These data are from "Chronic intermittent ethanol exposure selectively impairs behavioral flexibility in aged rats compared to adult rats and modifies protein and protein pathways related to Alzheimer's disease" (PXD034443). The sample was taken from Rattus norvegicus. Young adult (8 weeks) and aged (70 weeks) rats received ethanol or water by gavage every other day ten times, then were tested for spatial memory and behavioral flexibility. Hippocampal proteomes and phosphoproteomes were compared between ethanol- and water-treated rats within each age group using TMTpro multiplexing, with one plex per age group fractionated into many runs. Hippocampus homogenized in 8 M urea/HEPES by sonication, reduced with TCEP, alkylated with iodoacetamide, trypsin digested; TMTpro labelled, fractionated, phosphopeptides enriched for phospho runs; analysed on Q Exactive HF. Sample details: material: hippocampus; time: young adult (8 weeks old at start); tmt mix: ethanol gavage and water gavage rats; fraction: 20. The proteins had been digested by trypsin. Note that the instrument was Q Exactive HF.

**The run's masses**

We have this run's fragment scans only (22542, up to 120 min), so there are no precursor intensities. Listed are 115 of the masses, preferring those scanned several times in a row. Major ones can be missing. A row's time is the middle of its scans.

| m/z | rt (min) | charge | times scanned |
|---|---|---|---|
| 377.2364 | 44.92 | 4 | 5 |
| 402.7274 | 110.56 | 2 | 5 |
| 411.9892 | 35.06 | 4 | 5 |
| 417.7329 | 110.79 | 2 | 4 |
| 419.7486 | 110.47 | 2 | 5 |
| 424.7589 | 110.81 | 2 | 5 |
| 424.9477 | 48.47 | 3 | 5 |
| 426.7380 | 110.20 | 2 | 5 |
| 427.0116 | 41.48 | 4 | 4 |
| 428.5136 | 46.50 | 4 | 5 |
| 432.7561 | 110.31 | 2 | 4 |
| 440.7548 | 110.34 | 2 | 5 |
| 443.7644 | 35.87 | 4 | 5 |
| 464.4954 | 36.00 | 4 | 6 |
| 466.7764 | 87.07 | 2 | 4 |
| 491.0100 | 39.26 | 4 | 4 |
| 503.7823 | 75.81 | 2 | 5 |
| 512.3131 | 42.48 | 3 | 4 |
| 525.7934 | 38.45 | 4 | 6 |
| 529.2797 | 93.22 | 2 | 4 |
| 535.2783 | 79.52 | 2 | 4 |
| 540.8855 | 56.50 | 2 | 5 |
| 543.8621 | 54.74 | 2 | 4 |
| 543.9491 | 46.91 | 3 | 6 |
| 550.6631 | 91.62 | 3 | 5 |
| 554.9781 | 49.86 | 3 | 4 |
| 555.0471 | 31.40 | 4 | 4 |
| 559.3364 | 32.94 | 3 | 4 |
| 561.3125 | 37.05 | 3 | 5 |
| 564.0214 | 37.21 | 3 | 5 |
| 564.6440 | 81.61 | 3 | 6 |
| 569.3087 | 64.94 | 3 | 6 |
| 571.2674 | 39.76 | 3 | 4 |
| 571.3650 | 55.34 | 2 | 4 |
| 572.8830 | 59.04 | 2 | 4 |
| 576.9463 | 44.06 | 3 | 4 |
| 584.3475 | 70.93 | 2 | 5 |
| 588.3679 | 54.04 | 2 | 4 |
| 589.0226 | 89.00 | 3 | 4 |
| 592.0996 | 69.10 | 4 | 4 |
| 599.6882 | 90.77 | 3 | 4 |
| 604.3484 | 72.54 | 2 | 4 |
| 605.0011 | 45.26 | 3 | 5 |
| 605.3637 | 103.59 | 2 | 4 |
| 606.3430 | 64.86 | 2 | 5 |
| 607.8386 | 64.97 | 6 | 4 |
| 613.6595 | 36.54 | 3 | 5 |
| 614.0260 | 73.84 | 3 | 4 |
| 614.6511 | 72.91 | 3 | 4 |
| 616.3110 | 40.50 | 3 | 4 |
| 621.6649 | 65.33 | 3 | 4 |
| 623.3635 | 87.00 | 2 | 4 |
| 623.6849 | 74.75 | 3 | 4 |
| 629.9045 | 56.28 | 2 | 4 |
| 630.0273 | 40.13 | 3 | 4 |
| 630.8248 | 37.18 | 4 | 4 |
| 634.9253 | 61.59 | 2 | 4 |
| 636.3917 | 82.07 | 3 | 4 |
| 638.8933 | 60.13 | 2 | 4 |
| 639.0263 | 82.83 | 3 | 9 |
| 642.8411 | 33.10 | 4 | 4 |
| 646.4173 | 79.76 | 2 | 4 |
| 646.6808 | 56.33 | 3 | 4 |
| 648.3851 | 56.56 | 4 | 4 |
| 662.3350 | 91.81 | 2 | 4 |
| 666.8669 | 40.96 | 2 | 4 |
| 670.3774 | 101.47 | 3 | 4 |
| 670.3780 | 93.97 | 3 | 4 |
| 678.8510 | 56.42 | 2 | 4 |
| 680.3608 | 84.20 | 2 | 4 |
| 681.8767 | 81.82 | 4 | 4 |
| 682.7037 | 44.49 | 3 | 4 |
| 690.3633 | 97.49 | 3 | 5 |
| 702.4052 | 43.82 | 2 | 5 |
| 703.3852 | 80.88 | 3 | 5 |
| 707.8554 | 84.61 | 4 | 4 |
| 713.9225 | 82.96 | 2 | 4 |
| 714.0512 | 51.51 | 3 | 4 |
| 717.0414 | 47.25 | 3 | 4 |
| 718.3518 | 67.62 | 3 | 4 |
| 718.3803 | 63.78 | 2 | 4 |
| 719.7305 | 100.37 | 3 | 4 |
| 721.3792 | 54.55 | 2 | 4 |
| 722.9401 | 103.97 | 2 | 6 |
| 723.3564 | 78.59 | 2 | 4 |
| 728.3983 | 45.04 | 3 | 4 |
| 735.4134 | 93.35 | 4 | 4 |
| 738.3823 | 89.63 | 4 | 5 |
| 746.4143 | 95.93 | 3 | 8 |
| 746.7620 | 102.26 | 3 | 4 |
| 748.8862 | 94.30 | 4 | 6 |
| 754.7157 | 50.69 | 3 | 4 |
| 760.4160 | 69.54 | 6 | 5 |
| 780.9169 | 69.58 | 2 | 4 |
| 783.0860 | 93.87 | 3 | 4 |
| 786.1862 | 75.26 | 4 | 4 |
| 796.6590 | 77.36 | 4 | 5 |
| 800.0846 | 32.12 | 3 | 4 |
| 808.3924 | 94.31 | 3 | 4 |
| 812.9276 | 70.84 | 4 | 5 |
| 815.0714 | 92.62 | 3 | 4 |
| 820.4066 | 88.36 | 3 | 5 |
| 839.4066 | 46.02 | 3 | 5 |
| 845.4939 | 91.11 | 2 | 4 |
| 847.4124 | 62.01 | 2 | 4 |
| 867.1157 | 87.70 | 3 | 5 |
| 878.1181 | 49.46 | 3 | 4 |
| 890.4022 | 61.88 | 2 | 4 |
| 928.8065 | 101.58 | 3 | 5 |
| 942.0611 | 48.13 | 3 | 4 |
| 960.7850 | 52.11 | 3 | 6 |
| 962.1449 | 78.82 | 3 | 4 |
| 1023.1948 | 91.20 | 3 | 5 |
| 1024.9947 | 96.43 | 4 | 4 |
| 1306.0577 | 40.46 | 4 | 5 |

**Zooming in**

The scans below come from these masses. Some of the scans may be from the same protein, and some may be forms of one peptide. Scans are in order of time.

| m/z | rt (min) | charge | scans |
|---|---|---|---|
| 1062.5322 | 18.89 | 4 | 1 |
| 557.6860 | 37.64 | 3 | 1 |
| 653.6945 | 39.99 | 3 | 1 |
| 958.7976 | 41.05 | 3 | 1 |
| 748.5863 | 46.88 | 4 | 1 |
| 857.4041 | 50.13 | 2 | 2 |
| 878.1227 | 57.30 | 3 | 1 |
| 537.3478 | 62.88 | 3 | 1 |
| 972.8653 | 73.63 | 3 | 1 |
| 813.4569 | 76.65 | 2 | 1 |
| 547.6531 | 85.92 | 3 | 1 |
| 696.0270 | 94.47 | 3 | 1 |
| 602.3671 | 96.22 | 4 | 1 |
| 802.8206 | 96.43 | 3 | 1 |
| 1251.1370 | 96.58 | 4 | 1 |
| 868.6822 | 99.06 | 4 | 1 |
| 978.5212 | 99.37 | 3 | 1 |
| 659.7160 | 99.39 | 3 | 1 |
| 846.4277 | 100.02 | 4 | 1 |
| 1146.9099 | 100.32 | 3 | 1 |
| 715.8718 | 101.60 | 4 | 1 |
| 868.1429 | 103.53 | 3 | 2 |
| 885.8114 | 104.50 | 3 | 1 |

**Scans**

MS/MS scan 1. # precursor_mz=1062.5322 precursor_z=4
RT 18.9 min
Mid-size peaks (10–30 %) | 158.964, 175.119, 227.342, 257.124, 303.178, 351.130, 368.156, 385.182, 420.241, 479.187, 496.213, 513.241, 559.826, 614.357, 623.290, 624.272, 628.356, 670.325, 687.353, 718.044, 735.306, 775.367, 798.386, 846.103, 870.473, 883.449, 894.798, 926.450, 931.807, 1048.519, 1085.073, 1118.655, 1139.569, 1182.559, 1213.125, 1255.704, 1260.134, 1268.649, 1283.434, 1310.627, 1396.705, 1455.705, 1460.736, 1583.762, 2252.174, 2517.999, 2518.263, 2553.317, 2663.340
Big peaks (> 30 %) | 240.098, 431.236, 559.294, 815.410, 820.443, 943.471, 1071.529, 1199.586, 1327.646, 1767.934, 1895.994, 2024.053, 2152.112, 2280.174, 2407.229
Annotation: 175.12 y1, 303.18 y2, 431.24 y3, 559.29 y4, 687.35 y5, 815.41 y6, 943.47 y7, 1071.53 y8, 1199.59 y9, 1327.65 y10, 1455.71 y11, 1583.76 y12, 420.24 b1, 559.83 b4 2+, 1255.70 b5, 628.36 b5 2+, 820.44 b8 2+, 1767.93 b9, 1895.99 b10, 2024.05 b11, 2152.11 b12, 718.04 b12 3+, 2280.17 b13, 1268.65 b15 2+, 846.10 b15 3+, 1396.71 b17 2+, 1460.74 b18 2+, 670.33 y5-NH3, 798.39 y6-NH3, 926.45 y7-NH3, 1182.56 y9-NH3, 1310.63 y10-NH3, 2518.26 b15-H2O, 1260.13 b15-NH3 2+, 2252.17 a13, 257.12 int QQ, 385.18 int QQQ, 513.24 int QQQQ
Sequence: [TMTpro]-DK[TMTpro]EHHQQQQQQQQQQQQQQQQQQQQQQR - firm
From: NALCN channel auxiliary factor 1 (Nalf1, A0A8I5ZWL6)

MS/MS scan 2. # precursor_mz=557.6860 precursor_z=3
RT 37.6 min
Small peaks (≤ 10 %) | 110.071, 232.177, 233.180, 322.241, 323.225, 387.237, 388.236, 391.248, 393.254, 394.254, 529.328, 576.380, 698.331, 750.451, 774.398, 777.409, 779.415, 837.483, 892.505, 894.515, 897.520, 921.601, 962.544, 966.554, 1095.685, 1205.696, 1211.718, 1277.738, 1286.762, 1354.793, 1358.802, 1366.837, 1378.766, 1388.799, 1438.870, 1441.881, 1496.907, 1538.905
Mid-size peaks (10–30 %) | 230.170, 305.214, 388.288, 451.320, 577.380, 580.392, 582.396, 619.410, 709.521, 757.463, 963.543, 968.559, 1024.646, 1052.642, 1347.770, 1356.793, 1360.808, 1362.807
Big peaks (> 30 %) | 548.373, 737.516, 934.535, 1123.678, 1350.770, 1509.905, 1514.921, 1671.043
Annotation: 451.32 y1, 548.37 y2, 619.41 y3, 750.45 y4, 837.48 y5, 934.54 y6, 737.52 b1, 921.60 b3, 1052.64 b4, 1123.68 b5, 709.52 a1, 1024.65 a4, 1095.69 a5, 1671.04 parent, 305.21 whole tag
Sequence: [TMTpro]-K[TMTpro]PSMAPK[TMTpro] - firm
From: NADH dehydrogenase [ubiquinone] 1 alpha subcomplex assembly factor 4 (Ndufaf4, Q9NQR8)

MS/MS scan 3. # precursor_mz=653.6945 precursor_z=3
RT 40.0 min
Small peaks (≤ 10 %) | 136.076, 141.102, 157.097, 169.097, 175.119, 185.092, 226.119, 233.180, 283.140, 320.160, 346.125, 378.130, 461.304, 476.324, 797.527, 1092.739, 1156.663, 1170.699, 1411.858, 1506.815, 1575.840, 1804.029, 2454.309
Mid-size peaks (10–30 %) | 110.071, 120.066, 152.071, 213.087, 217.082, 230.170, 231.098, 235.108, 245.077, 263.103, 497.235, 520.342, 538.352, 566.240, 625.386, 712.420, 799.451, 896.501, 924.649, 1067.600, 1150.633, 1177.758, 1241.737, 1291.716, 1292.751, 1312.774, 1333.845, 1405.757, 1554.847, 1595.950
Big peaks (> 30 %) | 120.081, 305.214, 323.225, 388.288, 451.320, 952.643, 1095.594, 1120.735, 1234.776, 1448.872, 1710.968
Annotation: 120.07 y1, 520.34 b2, 952.64 b3, 1120.74 b5, 1177.76 b6, 1234.78 b7, 1333.85 b8, 1448.87 b9, 1595.95 b10, 1710.97 b11, 231.10 y2-H2O, 346.13 y3-H2O, 924.65 a3, 1092.74 a5, 226.12 int PAG, 283.14 int PAGG, 378.13 int DFD, 497.24 int PAGGVD, 120.08 immonium F, 305.21 whole tag
Sequence: SK[TMTpro]K[TMTpro]PAGGVDFDET - firm
From: PAXX, non-homologous end joining factor (Paxx, A0A0G2QC22)

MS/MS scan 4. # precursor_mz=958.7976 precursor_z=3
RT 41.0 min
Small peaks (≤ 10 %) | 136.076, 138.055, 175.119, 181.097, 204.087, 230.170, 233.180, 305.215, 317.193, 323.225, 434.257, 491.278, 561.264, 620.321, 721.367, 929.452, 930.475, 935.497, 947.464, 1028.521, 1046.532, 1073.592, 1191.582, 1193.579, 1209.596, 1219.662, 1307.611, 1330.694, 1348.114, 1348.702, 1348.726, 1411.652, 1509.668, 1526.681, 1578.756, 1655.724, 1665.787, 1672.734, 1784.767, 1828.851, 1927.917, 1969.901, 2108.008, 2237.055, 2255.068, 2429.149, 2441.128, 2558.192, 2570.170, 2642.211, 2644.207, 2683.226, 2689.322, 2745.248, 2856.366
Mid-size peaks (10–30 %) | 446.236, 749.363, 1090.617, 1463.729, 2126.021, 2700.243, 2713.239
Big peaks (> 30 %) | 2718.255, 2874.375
Annotation: 175.12 y1, 317.19 y3, 446.24 y4, 561.26 y5, 1090.62 y7, 1219.66 y8, 1348.70 y9, 1463.73 y10, 1578.76 y11, 1665.79 y12, 1828.85 y13, 1927.92 y14, 2126.02 y16, 2255.07 y17, 2441.13 y19, 434.26 b1, 491.28 b2, 620.32 b3, 749.36 b4, 947.46 b6, 1046.53 b7, 1209.60 b8, 1411.65 b10, 1526.68 b11, 1655.72 b12, 1784.77 b13, 2429.15 b16, 2558.19 b17, 2700.24 b19, 1073.59 y7-NH3, 1330.69 y9-H2O, 2108.01 y16-H2O, 2237.06 y17-H2O, 929.45 b6-H2O, 1028.52 b7-H2O, 1191.58 b8-H2O, 2683.23 b19-NH3, 721.37 a4, 2874.38 parent, 136.08 immonium Y, 305.22 whole tag
Sequence: [TMTpro]-EGEEPTVYSDDEEPK[TMTpro]DEAAR - firm
From: Membrane-associated progesterone receptor component 1 (Pgrmc1, P70580)

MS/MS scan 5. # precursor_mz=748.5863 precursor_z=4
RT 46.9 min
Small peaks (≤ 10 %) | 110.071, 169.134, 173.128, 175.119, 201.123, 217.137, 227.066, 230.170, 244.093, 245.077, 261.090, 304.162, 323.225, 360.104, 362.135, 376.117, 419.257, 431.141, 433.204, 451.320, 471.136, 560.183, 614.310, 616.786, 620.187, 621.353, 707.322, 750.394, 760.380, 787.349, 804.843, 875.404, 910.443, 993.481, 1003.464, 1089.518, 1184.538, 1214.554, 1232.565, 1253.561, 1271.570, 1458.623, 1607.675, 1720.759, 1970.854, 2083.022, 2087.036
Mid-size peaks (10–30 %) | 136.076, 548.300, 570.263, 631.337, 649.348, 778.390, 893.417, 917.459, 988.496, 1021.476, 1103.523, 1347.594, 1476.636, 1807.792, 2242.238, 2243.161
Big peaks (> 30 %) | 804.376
Annotation: 175.12 y1, 304.16 y2, 433.20 y3, 570.26 y4, 707.32 y5, 804.38 y6, 917.46 y7, 988.50 y8, 1103.52 y9, 1232.57 y10, 616.79 y10 2+, 1347.59 y11, 1476.64 y12, 1607.68 y13, 1720.76 y14, 1807.79 y15, 1970.85 y16, 419.26 b1, 548.30 b2, 649.35 b3, 778.39 b4, 893.42 b5, 1021.48 b6, 1184.54 b7, 1271.57 b8, 787.35 y6-NH3, 1214.55 y10-H2O, 1458.62 y12-H2O, 631.34 b3-H2O, 760.38 b4-H2O, 875.40 b5-H2O, 1003.46 b6-H2O, 1253.56 b8-H2O, 621.35 a3, 750.39 a4, 993.48 a6, 173.13 int SL-CO, 201.12 int SL, 227.07 int ED-H2O, 244.09 int DQ, 245.08 int ED, 261.09 int ME, 360.10 int DED, 376.12 int MED, 431.14 int DEDA, 110.07 immonium H, 136.08 immonium Y
Sequence: [TMTpro]-NETEDQYSLMEDEDALPHHEER - firm
From: Phosphatidylinositol 3-kinase regulatory subunit beta (Pik3r2, Q63788)

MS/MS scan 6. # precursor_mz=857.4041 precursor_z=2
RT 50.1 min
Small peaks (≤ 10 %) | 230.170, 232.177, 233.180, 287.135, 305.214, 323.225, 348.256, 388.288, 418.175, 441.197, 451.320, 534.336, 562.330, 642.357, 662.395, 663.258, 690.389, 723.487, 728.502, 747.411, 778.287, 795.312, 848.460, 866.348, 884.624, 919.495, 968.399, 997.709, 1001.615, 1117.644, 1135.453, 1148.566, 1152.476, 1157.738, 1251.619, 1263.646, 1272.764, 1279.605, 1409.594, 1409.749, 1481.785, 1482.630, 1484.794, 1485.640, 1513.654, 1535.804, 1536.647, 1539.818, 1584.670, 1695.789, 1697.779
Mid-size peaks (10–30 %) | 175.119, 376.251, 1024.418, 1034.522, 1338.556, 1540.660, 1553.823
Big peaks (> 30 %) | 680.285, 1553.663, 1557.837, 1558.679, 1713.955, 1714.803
Annotation: 175.12 y1, 680.29 y6, 795.31 y7, 866.35 y8, 1024.42 y10, 1152.48 y11, 1338.56 y12, 376.25 b1, 562.33 b2, 690.39 b3, 747.41 b4, 848.46 b5, 919.50 b6, 1034.52 b7, 1148.57 b9, 1279.61 b10, 287.14 y2-NH3, 418.18 y3-NH3, 663.26 y6-NH3, 778.29 y7-NH3, 1135.45 y11-NH3, 348.26 a1, 534.34 a2, 662.40 a3, 1251.62 a10, 305.21 whole tag
Sequence: [TMTpro]-AWQGTADGGMMER - firm
From: Scaffold attachment factor B1 (Safb, O88453)

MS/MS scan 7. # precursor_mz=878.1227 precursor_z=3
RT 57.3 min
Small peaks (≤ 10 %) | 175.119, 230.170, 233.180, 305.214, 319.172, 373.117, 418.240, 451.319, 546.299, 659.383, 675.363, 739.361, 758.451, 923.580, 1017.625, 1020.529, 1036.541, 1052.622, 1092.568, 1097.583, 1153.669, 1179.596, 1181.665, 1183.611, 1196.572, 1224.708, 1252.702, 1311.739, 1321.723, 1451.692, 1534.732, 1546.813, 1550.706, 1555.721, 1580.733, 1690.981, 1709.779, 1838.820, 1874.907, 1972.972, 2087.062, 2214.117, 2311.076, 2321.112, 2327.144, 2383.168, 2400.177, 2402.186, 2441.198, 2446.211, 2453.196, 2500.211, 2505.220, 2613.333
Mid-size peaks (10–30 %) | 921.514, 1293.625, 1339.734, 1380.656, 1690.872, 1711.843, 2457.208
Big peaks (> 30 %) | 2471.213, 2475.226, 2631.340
Annotation: 175.12 y1, 319.17 y3, 418.24 y4, 546.30 y5, 659.38 y6, 758.45 y7, 921.51 y8, 1036.54 y9, 1196.57 y10, 1293.63 y11, 1380.66 y12, 1451.69 y13, 1580.73 y14, 1709.78 y15, 1838.82 y16, 923.58 b3, 1052.62 b4, 1181.67 b5, 1252.70 b6, 1339.73 b7, 1711.84 b10, 1874.91 b11, 2087.06 b13, 1321.72 b7-H2O, 2441.20 b17-NH3, 1153.67 a5, 1224.71 a6, 1311.74 a7, 373.12 int PC[Carbamidomethyl]D, 305.21 whole tag
Sequence: [TMTpro]-GK[TMTpro]EEEASPC[Carbamidomethyl]DYVLQVSGR - firm
From: Phosphatidylinositol 4,5-bisphosphate 3-kinase catalytic subunit beta isoform (Pik3cb, Q9Z1L0)

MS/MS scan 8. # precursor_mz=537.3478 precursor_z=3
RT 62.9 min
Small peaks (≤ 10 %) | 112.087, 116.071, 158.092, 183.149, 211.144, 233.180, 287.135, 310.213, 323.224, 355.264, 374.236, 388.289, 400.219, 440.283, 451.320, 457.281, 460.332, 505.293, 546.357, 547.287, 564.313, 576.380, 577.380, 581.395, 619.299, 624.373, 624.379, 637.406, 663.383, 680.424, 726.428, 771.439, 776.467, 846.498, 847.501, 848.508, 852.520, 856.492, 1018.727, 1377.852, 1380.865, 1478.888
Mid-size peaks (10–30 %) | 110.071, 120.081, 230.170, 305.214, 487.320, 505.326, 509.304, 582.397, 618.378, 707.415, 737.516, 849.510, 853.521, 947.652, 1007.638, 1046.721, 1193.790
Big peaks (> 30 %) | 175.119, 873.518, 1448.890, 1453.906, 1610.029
Annotation: 175.12 y1, 564.31 y4, 663.38 y5, 776.47 y6, 873.52 y7, 737.52 b1, 947.65 b3, 1046.72 b4, 1193.79 b5, 158.09 y1-NH3, 287.14 y2-NH3, 400.22 y3-NH3, 547.29 y4-NH3, 856.49 y7-NH3, 1018.73 a4, 1610.03 parent, 310.21 int PLV, 457.28 int PLVF, 112.09 immonium R-NH3, 120.08 immonium F, 305.21 whole tag
Sequence: [TMTpro]-K[TMTpro]PLVFLER - firm
From: Coiled-coil domain containing 97 (Ccdc97, D4A4L2)

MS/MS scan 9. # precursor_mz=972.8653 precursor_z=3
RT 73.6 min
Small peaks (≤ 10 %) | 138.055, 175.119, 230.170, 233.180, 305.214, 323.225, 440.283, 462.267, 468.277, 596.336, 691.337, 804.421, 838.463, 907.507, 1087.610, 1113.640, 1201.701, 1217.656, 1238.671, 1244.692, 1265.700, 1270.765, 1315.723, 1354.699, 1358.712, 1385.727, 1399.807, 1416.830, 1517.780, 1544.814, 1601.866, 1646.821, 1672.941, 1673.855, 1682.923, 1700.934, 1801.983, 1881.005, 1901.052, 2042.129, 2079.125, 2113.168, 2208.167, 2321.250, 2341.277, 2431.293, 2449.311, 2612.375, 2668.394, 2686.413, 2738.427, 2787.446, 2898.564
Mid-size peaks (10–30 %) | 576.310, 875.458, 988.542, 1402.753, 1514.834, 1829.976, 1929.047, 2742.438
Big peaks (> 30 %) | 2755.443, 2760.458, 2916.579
Annotation: 175.12 y1, 462.27 y4, 576.31 y5, 691.34 y6, 804.42 y7, 875.46 y8, 988.54 y9, 1087.61 y10, 1315.72 y12, 1402.75 y13, 1517.78 y14, 1646.82 y15, 2079.13 y16, 2208.17 y17, 2321.25 y18, 2449.31 y19, 468.28 b1, 596.34 b2, 838.46 b4, 1270.77 b5, 1399.81 b6, 1514.83 b7, 1601.87 b8, 1700.93 b9, 1829.98 b10, 1929.05 b11, 2042.13 b12, 2113.17 b13, 2341.28 b15, 1385.73 y13-NH3, 2431.29 y19-H2O, 1682.92 b9-H2O, 440.28 a1, 1672.94 a9, 1801.98 a10, 1901.05 a11, 2916.58 parent, 305.21 whole tag
Sequence: [TMTpro]-YQLEK[TMTpro]EDSVEVLAIDNTSVR - firm
From: Methylmalonyl-CoA mutase, mitochondrial (Mmut, D3ZKG1)

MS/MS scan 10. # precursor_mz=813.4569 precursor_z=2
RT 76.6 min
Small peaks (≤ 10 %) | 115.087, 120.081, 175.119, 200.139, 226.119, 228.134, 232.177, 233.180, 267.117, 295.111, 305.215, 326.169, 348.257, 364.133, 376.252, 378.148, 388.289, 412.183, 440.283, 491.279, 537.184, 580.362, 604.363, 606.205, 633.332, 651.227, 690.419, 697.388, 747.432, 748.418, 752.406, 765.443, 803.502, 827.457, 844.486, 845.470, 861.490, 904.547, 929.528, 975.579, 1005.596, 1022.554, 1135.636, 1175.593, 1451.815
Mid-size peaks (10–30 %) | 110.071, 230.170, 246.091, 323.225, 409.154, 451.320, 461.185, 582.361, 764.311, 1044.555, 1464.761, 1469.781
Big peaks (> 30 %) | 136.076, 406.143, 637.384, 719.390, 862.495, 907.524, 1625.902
Annotation: 451.32 y1, 582.36 y2, 697.39 y3, 907.52 y5, 1022.55 y6, 1135.64 y7, 376.25 b1, 491.28 b2, 604.36 b3, 719.39 b4, 929.53 b6, 1044.56 b7, 1175.59 b8, 348.26 a1, 1625.90 parent, 326.17 int LDP, 305.22 whole tag
Sequence: [TMTpro]-ADLDPLDMK[TMTpro] - firm
From: Chromosome alignment-maintaining phosphoprotein 1 (Champ1, A6IWF8)

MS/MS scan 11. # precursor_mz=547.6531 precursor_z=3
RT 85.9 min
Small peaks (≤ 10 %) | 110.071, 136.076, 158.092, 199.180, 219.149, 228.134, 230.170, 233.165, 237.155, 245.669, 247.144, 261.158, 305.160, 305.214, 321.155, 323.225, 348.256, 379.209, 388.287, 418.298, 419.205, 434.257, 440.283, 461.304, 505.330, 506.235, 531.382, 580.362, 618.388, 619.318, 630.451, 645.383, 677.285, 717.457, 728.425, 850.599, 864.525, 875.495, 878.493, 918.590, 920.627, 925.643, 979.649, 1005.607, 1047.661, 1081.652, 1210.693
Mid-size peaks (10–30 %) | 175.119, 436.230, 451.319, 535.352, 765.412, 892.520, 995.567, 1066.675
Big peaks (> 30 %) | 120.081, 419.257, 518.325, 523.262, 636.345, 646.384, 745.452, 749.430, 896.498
Annotation: 175.12 y1, 379.21 y3, 436.23 y4, 523.26 y5, 636.35 y6, 749.43 y7, 896.50 y8, 995.57 y9, 419.26 b1, 518.33 b2, 646.38 b3, 745.45 b4, 892.52 b5, 1005.61 b6, 158.09 y1-NH3, 305.16 y2-NH3, 419.21 y4-NH3, 506.24 y5-NH3, 619.32 y6-NH3, 878.49 y8-H2O, 728.43 b4-NH3, 875.50 b5-NH3, 618.39 a3, 717.46 a4, 864.53 a5, 219.15 int VF-CO, 228.13 int VQ, 233.17 int FL-CO, 247.14 int VF, 261.16 int FL, 120.08 immonium F, 305.21 whole tag
Sequence: [TMTpro]-NVQVFLISGGFR - firm
From: Phosphoserine phosphatase (Psph, Q5M819)

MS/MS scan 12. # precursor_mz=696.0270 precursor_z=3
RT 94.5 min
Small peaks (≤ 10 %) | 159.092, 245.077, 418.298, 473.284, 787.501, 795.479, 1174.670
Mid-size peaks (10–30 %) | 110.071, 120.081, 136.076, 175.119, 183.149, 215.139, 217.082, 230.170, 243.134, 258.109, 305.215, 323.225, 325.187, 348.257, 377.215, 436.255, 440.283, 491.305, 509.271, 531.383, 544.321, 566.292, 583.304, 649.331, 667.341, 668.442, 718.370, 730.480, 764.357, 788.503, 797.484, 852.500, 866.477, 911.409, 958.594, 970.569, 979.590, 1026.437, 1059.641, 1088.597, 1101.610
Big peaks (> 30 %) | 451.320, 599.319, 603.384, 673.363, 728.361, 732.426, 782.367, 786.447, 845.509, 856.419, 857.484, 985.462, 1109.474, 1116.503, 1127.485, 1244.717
Annotation: 175.12 y1, 473.28 y4, 544.32 y5, 673.36 y6, 786.45 y7, 857.48 y8, 970.57 y9, 1101.61 y10, 436.26 b1, 599.32 b2, 728.36 b3, 856.42 b4, 985.46 b5, 1116.50 b6, 136.08 immonium Y, 305.22 whole tag
Sequence: [TMTpro]-MYEQEMIAIEAAINR - firm
From: Phosphatidylinositol 4,5-bisphosphate 3-kinase catalytic subunit beta isoform (Pik3cb, Q9Z1L0)

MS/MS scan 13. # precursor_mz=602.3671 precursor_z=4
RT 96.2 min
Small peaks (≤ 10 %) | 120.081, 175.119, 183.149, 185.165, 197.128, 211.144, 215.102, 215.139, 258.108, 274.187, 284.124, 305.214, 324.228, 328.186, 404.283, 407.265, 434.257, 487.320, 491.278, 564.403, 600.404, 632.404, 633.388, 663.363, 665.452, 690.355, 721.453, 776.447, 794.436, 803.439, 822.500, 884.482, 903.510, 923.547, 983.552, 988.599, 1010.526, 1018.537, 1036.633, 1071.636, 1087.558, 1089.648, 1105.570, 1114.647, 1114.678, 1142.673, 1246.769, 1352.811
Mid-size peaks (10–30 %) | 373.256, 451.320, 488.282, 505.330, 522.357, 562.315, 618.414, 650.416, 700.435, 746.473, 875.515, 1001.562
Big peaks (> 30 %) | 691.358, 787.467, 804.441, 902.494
Annotation: 451.32 y1, 522.36 y2, 650.42 y3, 721.45 y4, 822.50 y5, 923.55 y6, 1036.63 y7, 1246.77 y9, 404.28 b1, 505.33 b2, 618.41 b3, 746.47 b4, 875.52 b5, 988.60 b6, 1089.65 b7, 632.40 y3-H2O, 633.39 y3-NH3, 487.32 b2-H2O, 600.40 b3-H2O, 1071.64 b7-H2O, 1142.67 b8-H2O, 1352.81 b10-H2O, 324.23 int PLL, 305.21 whole tag
Sequence: [TMTpro]-VTIQELTAPLLTTAQAK[TMTpro] - firm
From: Beclin-1 (Becn1, Q91XJ1)

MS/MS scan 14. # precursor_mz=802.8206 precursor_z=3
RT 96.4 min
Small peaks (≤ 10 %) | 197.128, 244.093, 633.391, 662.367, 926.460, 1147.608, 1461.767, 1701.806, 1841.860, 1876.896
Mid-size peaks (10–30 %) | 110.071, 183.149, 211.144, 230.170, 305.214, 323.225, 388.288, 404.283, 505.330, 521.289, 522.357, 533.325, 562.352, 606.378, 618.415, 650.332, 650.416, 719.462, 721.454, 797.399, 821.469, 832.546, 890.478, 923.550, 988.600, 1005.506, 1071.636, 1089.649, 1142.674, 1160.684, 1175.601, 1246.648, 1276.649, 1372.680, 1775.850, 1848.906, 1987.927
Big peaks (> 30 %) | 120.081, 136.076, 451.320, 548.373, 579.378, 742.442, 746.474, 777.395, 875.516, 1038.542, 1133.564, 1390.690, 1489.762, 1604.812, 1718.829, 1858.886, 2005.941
Same neutral mass as scan 13, at another charge and at about the same time. Shared peaks include that scan's b5, b6, b7, y1, y2, y3, y4 and y6.
Annotation: 451.32 y1, 522.36 y2, 650.42 y3, 721.45 y4, 923.55 y6, 404.28 b1, 505.33 b2, 618.42 b3, 746.47 b4, 875.52 b5, 988.60 b6, 1089.65 b7, 1160.68 b8, 633.39 y3-NH3, 1071.64 b7-H2O, 1142.67 b8-H2O, 305.21 whole tag
Sequence: [TMTpro]-VTIQELTAPLLTTAQAK[TMTpro] - firm
From: Beclin-1 (Becn1, Q91XJ1)

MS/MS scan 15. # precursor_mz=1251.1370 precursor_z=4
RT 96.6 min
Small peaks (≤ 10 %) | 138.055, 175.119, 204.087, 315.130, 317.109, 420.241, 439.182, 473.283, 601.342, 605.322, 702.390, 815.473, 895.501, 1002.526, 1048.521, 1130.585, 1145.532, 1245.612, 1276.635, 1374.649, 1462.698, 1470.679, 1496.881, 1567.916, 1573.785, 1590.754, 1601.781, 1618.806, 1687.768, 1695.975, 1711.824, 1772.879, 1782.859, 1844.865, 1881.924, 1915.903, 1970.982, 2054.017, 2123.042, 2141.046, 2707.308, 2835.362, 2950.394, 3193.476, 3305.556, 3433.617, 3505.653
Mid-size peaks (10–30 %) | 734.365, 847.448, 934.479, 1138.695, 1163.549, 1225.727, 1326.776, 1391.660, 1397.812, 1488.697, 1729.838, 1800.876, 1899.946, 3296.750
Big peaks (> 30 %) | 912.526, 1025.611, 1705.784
Annotation: 175.12 y1, 473.28 y4, 601.34 y5, 702.39 y6, 815.47 y7, 912.53 y8, 1025.61 y9, 1138.70 y10, 1225.73 y11, 1326.78 y12, 1397.81 y13, 1496.88 y14, 1567.92 y15, 1695.98 y16, 3296.75 y27, 420.24 b1, 605.32 b3, 734.37 b4, 847.45 b5, 934.48 b6, 1048.52 b7, 1163.55 b8, 1276.64 b9, 1391.66 b10, 1462.70 b11, 1590.75 b12, 1705.78 b13, 2707.31 b19, 2835.36 b20, 2950.39 b21, 3193.48 b23, 3505.65 b26, 895.50 y8-NH3, 1145.53 b8-H2O, 1687.77 b13-H2O, 315.13 int GQE, 317.11 int SND, 439.18 int DPPE, 1002.53 int PPEDMK[TMTpro]
Sequence: [TMTpro]-DGQELSNDLDAQDPPEDMK[TMTpro]QDQDIQAVATSLLPLTQANLR - firm
From: Shiftless antiviral inhibitor of ribosomal frameshifting protein homolog (Shfl, Q5RJN4)

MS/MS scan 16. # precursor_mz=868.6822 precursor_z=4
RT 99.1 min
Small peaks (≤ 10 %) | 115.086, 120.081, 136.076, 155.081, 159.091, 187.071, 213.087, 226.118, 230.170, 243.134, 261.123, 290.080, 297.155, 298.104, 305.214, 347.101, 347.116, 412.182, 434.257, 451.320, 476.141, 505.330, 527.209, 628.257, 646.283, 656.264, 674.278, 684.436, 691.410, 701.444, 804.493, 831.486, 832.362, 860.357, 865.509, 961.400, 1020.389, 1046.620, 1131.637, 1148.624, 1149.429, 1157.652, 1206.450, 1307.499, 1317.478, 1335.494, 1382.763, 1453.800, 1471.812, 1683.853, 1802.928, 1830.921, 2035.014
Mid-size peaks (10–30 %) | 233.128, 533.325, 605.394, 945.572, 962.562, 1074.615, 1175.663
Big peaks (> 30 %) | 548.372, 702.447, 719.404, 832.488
Annotation: 451.32 y1, 548.37 y2, 605.39 y3, 702.45 y4, 865.51 y5, 962.56 y6, 1148.62 y8, 434.26 b1, 533.33 b2, 719.40 b3, 832.49 b4, 945.57 b5, 1074.62 b6, 1175.66 b7, 1471.81 b10, 2035.01 b14, 684.44 y4-H2O, 1157.65 b7-H2O, 1382.76 b9-H2O, 1453.80 b10-H2O, 1683.85 b12-H2O, 1830.92 b13-H2O, 505.33 a2, 691.41 a3, 804.49 a4, 1046.62 a6, 155.08 int PG, 187.07 int AD, 226.12 int PQ, 233.13 int PY-CO, 243.13 int LE, 261.12 int PY, 290.08 int C[Carbamidomethyl]E, 297.16 int PQA, 347.10 int C[Carbamidomethyl]EG, 347.12 int WC[Carbamidomethyl], 412.18 int PQAD, 476.14 int C[Carbamidomethyl]EGE, 527.21 int PQADD, 674.28 int PQADDF, 120.08 immonium F, 136.08 immonium Y, 159.09 immonium W, 305.21 whole tag
Sequence: [TMTpro]-EVWLLETPQADDFWC[Carbamidomethyl]EGEPYPGPK[TMTpro] - firm
From: RCG60860 (Ado, A6JKV8)

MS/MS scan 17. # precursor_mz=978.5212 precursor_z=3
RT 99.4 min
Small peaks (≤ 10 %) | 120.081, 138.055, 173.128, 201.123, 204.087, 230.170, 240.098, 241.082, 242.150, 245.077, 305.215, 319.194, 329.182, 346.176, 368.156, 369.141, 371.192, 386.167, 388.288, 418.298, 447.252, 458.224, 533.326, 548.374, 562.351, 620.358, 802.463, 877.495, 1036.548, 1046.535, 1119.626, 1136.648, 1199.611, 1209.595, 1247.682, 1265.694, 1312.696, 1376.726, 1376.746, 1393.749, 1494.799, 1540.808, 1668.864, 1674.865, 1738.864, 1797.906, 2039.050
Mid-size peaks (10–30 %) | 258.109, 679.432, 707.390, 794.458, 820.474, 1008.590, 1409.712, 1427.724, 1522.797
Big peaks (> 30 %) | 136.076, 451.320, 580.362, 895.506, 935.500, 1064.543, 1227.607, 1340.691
Annotation: 451.32 y1, 580.36 y2, 679.43 y3, 794.46 y4, 895.51 y5, 1008.59 y6, 1136.65 y7, 1265.69 y8, 1393.75 y9, 418.30 b1, 533.33 b2, 620.36 b3, 707.39 b4, 820.47 b5, 935.50 b6, 1064.54 b7, 1227.61 b8, 1340.69 b9, 1427.72 b10, 1540.81 b11, 1668.86 b12, 1797.91 b13, 2039.05 b15, 562.35 y2-H2O, 877.50 y5-H2O, 1119.63 y7-NH3, 1247.68 y8-H2O, 1376.73 y9-NH3, 802.46 b5-H2O, 1046.54 b7-H2O, 1209.60 b8-H2O, 1409.71 b10-H2O, 1522.80 b11-H2O, 1036.55 a7, 1199.61 a8, 1312.70 a9, 173.13 int SL-CO, 201.12 int SL, 240.10 int QE-H2O, 242.15 int LQ, 245.08 int DE, 258.11 int QE, 329.18 int SLQ, 368.16 int QEQ-H2O, 371.19 int LQE, 386.17 int QEQ, 458.22 int SLQE, 136.08 immonium Y, 305.22 whole tag
Sequence: [TMTpro]-LDSSLDEYLSLQEQLTDVEK[TMTpro] - firm
From: Serine/threonine-protein kinase SMG1 (Smg1, A0A8I6GK52)

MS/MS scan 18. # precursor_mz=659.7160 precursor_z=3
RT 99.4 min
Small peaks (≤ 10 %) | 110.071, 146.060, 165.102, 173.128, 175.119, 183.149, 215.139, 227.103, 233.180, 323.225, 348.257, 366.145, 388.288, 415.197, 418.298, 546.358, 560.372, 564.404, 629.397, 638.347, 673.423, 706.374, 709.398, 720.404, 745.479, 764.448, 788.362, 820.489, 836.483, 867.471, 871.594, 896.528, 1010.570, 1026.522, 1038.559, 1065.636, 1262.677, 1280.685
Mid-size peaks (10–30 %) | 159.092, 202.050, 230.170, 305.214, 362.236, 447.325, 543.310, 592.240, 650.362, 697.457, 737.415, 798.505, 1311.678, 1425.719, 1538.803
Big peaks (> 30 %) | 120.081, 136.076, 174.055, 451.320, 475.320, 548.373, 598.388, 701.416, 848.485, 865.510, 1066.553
Annotation: 451.32 y1, 598.39 y2, 697.46 y3, 798.51 y4, 362.24 b1, 475.32 b2, 701.42 b4, 848.49 b5, 1066.55 b6, 1280.69 b8, 1262.68 b8-H2O, 447.33 a2, 673.42 a4, 820.49 a5, 1038.56 a6, 215.14 int LT, 227.10 int PE, 366.15 int FW[Dioxidation], 592.24 int PEFW[Dioxidation], 120.08 immonium F, 159.09 immonium W, 305.21 whole tag
Sequence: [TMTpro]-GIPEFW[Dioxidation]LTVFK[TMTpro] - good
From: Nucleosome assembly protein 1-like 1 (Nap1l1, Q9Z2G8)

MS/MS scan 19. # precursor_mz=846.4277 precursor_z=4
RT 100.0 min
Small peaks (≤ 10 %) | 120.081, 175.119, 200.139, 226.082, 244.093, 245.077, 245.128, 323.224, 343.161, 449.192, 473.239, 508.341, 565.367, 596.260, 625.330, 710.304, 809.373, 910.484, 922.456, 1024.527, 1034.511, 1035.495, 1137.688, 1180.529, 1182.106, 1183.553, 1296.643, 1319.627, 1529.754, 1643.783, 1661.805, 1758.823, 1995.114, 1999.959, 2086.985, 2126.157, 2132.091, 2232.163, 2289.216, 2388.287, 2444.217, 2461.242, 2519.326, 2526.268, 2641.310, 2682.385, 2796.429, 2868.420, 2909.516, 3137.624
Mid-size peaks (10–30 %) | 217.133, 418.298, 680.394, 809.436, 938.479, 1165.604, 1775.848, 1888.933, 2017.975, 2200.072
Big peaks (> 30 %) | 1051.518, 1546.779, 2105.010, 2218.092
Annotation: 175.12 y1, 449.19 y3, 596.26 y4, 710.30 y5, 809.37 y6, 922.46 y7, 1546.78 y12, 1661.81 y13, 1775.85 y14, 1888.93 y15, 2017.98 y16, 2105.01 y17, 2218.09 y18, 418.30 b1, 565.37 b2, 680.39 b3, 809.44 b4, 938.48 b5, 1165.60 b7, 2461.24 b18, 1319.63 y10-NH3, 1529.75 y12-NH3, 1643.78 y13-H2O, 1758.82 y14-NH3, 1999.96 y16-H2O, 2086.99 y17-H2O, 2200.07 y18-H2O, 1034.51 b6-H2O, 1035.50 b6-NH3, 2444.22 b18-NH3, 910.48 a5, 226.08 int EN-H2O, 244.09 int EN, 245.08 int DE, 343.16 int LND, 625.33 int PLREE, 120.08 immonium F
Sequence: [TMTpro]-IFDEENILSELNDPLREEIVNFNC[Carbamidomethyl]R - firm
From: Potassium/sodium hyperpolarization-activated cyclic nucleotide-gated channel 1 (Hcn1, Q9JKB0)

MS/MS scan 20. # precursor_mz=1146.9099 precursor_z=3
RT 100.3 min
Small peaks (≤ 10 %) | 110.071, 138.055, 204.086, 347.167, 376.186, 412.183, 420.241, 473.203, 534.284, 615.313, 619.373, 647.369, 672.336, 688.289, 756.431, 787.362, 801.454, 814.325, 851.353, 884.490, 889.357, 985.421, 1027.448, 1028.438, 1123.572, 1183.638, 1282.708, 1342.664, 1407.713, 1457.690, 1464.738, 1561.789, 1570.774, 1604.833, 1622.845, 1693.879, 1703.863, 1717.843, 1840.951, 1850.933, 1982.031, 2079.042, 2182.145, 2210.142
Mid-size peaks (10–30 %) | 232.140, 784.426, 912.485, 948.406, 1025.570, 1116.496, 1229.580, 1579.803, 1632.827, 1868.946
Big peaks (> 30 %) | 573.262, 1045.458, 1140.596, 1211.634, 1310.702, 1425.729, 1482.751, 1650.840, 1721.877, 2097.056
Annotation: 232.14 y2, 347.17 y3, 573.26 y5, 688.29 y6, 851.35 y7, 948.41 y8, 1045.46 y9, 1116.50 y10, 1229.58 y11, 1342.66 y12, 1457.69 y13, 1570.77 y14, 1717.84 y15, 420.24 b1, 534.28 b2, 647.37 b3, 784.43 b4, 912.49 b5, 1025.57 b6, 1140.60 b7, 1211.63 b8, 1310.70 b9, 1425.73 b10, 1482.75 b11, 1579.80 b12, 1650.84 b13, 1721.88 b14, 1868.95 b15, 1982.03 b16, 2097.06 b17, 2210.14 b18, 1027.45 y9-H2O, 1028.44 y9-NH3, 1123.57 b7-NH3, 1407.71 b10-H2O, 1464.74 b11-H2O, 1561.79 b12-H2O, 1703.86 b14-H2O, 1850.93 b15-H2O, 2079.04 b17-H2O, 619.37 a3, 756.43 a4, 884.49 a5, 1183.64 a8, 1282.71 a9, 1622.85 a13, 1693.88 a14, 1840.95 a15, 2182.15 a18, 376.19 int FLD, 473.20 int PPYD, 615.31 int PAAFLD, 110.07 immonium H
Sequence: [TMTpro]-DNLHQIDAVDGPAAFLDILAPPYDPEDGR - firm
From: RCG60860 (Ado, A6JKV8)

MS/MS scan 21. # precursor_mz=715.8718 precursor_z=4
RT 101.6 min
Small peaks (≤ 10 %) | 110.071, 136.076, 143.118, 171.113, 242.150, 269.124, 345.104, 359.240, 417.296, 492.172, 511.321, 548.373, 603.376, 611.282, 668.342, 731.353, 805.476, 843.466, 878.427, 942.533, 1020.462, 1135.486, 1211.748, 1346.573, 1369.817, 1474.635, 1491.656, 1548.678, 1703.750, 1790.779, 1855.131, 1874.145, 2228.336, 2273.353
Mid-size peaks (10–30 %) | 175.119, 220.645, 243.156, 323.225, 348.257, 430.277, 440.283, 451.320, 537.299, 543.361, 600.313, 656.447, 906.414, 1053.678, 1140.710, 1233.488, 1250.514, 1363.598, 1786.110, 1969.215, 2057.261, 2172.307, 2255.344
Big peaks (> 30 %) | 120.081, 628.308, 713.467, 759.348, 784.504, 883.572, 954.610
Annotation: 175.12 y1, 359.24 y3, 430.28 y4, 543.36 y5, 656.45 y6, 713.47 y7, 784.50 y8, 883.57 y9, 954.61 y10, 1053.68 y11, 1140.71 y12, 1211.75 y13, 1369.82 y15, 628.31 b2, 759.35 b3, 906.41 b4, 1020.46 b5, 1135.49 b6, 1250.51 b7, 1363.60 b8, 1491.66 b9, 1548.68 b10, 1233.49 b7-NH3, 1346.57 b8-NH3, 1474.64 b9-NH3, 1703.75 b12-NH3, 1790.78 b13-NH3, 440.28 a1, 600.31 a2, 731.35 a3, 878.43 a4, 143.12 int VA-CO, 171.11 int VA, 242.15 int IQ, 345.10 int NDD, 492.17 int FNDD, 120.08 immonium F, 136.08 immonium Y
Sequence: [TMTpro]-YC[Carbamidomethyl]MFNDDIQGTASVAVAGILAALR - firm
From: Malic enzyme (Me3, A0A0G2K4C6)

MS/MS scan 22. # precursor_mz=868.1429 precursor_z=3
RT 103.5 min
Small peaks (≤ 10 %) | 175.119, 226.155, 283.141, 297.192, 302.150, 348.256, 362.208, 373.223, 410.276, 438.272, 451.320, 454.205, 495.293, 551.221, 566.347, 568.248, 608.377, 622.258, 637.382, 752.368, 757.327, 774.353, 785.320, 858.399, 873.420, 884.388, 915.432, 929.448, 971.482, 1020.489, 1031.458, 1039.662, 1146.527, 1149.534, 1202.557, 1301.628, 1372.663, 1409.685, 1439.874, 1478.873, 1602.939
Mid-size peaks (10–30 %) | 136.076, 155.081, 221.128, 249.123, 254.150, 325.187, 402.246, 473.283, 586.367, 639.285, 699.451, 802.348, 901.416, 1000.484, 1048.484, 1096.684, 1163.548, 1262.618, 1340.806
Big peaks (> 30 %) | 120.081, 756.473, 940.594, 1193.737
Annotation: 175.12 y1, 402.25 y4, 473.28 y5, 586.37 y6, 699.45 y7, 756.47 y8, 940.59 y10, 1039.66 y11, 1096.68 y12, 1193.74 y13, 1340.81 y14, 1439.87 y15, 1602.94 y16, 249.12 b2, 362.21 b3, 929.45 b9, 1000.48 b10, 1163.55 b11, 1262.62 b12, 1409.69 b13, 1146.53 b11-NH3, 221.13 a2, 155.08 int PG, 254.15 int PGV, 283.14 int PGQ, 302.15 int FPG, 325.19 int PGVA, 438.27 int PGVAL, 454.21 int PGQGN, 495.29 int PGVALG, 568.25 int PGQGNN, 120.08 immonium F, 136.08 immonium Y
Sequence: TFIPGQGNNAYVFPGVALGIIAGGIR - firm
From: Malic enzyme (Me3, A0A0G2K4C6)

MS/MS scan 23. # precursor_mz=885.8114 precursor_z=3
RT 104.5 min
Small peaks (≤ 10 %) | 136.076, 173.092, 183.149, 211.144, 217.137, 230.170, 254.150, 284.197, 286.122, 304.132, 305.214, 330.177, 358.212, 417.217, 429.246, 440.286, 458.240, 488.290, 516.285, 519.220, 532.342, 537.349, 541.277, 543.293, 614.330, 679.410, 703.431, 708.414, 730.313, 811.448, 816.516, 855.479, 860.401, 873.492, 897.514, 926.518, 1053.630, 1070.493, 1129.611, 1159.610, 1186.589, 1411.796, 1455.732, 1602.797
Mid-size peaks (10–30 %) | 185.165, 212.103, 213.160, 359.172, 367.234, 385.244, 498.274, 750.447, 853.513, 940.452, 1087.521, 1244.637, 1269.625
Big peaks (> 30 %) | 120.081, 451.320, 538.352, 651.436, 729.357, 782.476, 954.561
Annotation: 451.32 y1, 538.35 y2, 651.44 y3, 782.48 y4, 853.51 y5, 954.56 y6, 1053.63 y7, 1411.80 y10, 213.16 b2, 284.20 b3, 385.24 b4, 516.29 b5, 873.49 b8, 1129.61 b11, 1244.64 b12, 1455.73 b14, 1602.80 b15, 367.23 b4-H2O, 498.27 b5-H2O, 708.41 b7-H2O, 855.48 b8-H2O, 926.52 b9-H2O, 185.17 a2, 488.29 a5, 173.09 int AT, 183.15 int PL-CO, 211.14 int PL, 212.10 int PN, 286.12 int ATM-H2O, 304.13 int ATM, 358.21 int PLF, 359.17 int PNF, 417.22 int TAML, 429.25 int PLFA, 458.24 int PNFV, 543.29 int PLFAN, 614.33 int PLFANA, 120.08 immonium F, 305.21 whole tag
Sequence: LVATMPLFANADPNFVTAMLSK[TMTpro] - firm
From: Potassium/sodium hyperpolarization-activated cyclic nucleotide-gated channel 1 (Hcn1, Q9JKB0)

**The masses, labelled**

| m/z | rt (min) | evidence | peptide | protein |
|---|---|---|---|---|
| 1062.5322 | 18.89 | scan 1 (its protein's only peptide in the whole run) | [TMTpro]-DK[TMTpro]EHHQQQQQQQQQQQQQQQQQQQQQQR | Nalf1 (rests on one peptide) |
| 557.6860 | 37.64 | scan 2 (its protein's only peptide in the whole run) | [TMTpro]-K[TMTpro]PSMAPK[TMTpro] | Ndufaf4 (rests on one peptide) |
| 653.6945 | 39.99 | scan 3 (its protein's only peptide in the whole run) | SK[TMTpro]K[TMTpro]PAGGVDFDET | Paxx (rests on one peptide) |
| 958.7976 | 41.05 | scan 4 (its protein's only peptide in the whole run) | [TMTpro]-EGEEPTVYSDDEEPK[TMTpro]DEAAR | Pgrmc1 (rests on one peptide) |
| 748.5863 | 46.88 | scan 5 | [TMTpro]-NETEDQYSLMEDEDALPHHEER | Pik3r2 |
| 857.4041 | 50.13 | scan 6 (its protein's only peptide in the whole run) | [TMTpro]-AWQGTADGGMMER | Safb (rests on one peptide) |
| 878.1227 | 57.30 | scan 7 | [TMTpro]-GK[TMTpro]EEEASPC[Carbamidomethyl]DYVLQVSGR | Pik3cb |
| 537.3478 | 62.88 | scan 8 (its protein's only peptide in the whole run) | [TMTpro]-K[TMTpro]PLVFLER | Ccdc97 (rests on one peptide) |
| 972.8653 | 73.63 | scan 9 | [TMTpro]-YQLEK[TMTpro]EDSVEVLAIDNTSVR | Mmut |
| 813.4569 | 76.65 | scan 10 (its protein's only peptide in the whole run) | [TMTpro]-ADLDPLDMK[TMTpro] | Champ1 (rests on one peptide) |
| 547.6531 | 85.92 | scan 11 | [TMTpro]-NVQVFLISGGFR | Psph |
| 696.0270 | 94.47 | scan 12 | [TMTpro]-MYEQEMIAIEAAINR | Pik3cb |
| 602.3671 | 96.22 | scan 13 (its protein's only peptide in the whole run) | [TMTpro]-VTIQELTAPLLTTAQAK[TMTpro] | Becn1 (rests on one peptide) |
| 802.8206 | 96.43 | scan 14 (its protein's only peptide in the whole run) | [TMTpro]-VTIQELTAPLLTTAQAK[TMTpro] | Becn1 (rests on one peptide) |
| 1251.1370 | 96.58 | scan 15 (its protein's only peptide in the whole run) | [TMTpro]-DGQELSNDLDAQDPPEDMK[TMTpro]QDQDIQAVATSLLPLTQANLR | Shfl (rests on one peptide) |
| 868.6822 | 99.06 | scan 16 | [TMTpro]-EVWLLETPQADDFWC[Carbamidomethyl]EGEPYPGPK[TMTpro] | Ado |
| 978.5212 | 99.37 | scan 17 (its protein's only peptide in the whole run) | [TMTpro]-LDSSLDEYLSLQEQLTDVEK[TMTpro] | Smg1 (rests on one peptide) |
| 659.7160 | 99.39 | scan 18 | [TMTpro]-GIPEFW[Dioxidation]LTVFK[TMTpro] | Nap1l1 |
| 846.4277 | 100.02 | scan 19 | [TMTpro]-IFDEENILSELNDPLREEIVNFNC[Carbamidomethyl]R | Hcn1 |
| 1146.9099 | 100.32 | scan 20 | [TMTpro]-DNLHQIDAVDGPAAFLDILAPPYDPEDGR | Ado |
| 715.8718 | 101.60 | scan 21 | [TMTpro]-YC[Carbamidomethyl]MFNDDIQGTASVAVAGILAALR | Me3 |
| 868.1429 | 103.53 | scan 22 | TFIPGQGNNAYVFPGVALGIIAGGIR | Me3 |
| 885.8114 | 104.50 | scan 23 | LVATMPLFANADPNFVTAMLSK[TMTpro] | Hcn1 |

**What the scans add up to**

- Scans 7 and 12: 2 peptides of Phosphatidylinositol 4,5-bisphosphate 3-kinase catalytic subunit beta isoform (Pik3cb, Q9Z1L0). These scans cover residues 236-253 and 292-306 of its 1070 residues.
- Scans 16 and 20: 2 peptides of RCG60860 (Ado, A6JKV8). These scans cover residues 176-204 and 230-253 of its 256 residues.
- Scans 19 and 23: 2 peptides of Potassium/sodium hyperpolarization-activated cyclic nucleotide-gated channel 1 (Hcn1, Q9JKB0). These scans cover residues 432-456 and 458-479 of its 902 residues.
- Scans 21 and 22: 2 peptides of Malic enzyme (Me3, A0A0G2K4C6). These scans cover residues 352-375 and 535-560 of its 658 residues.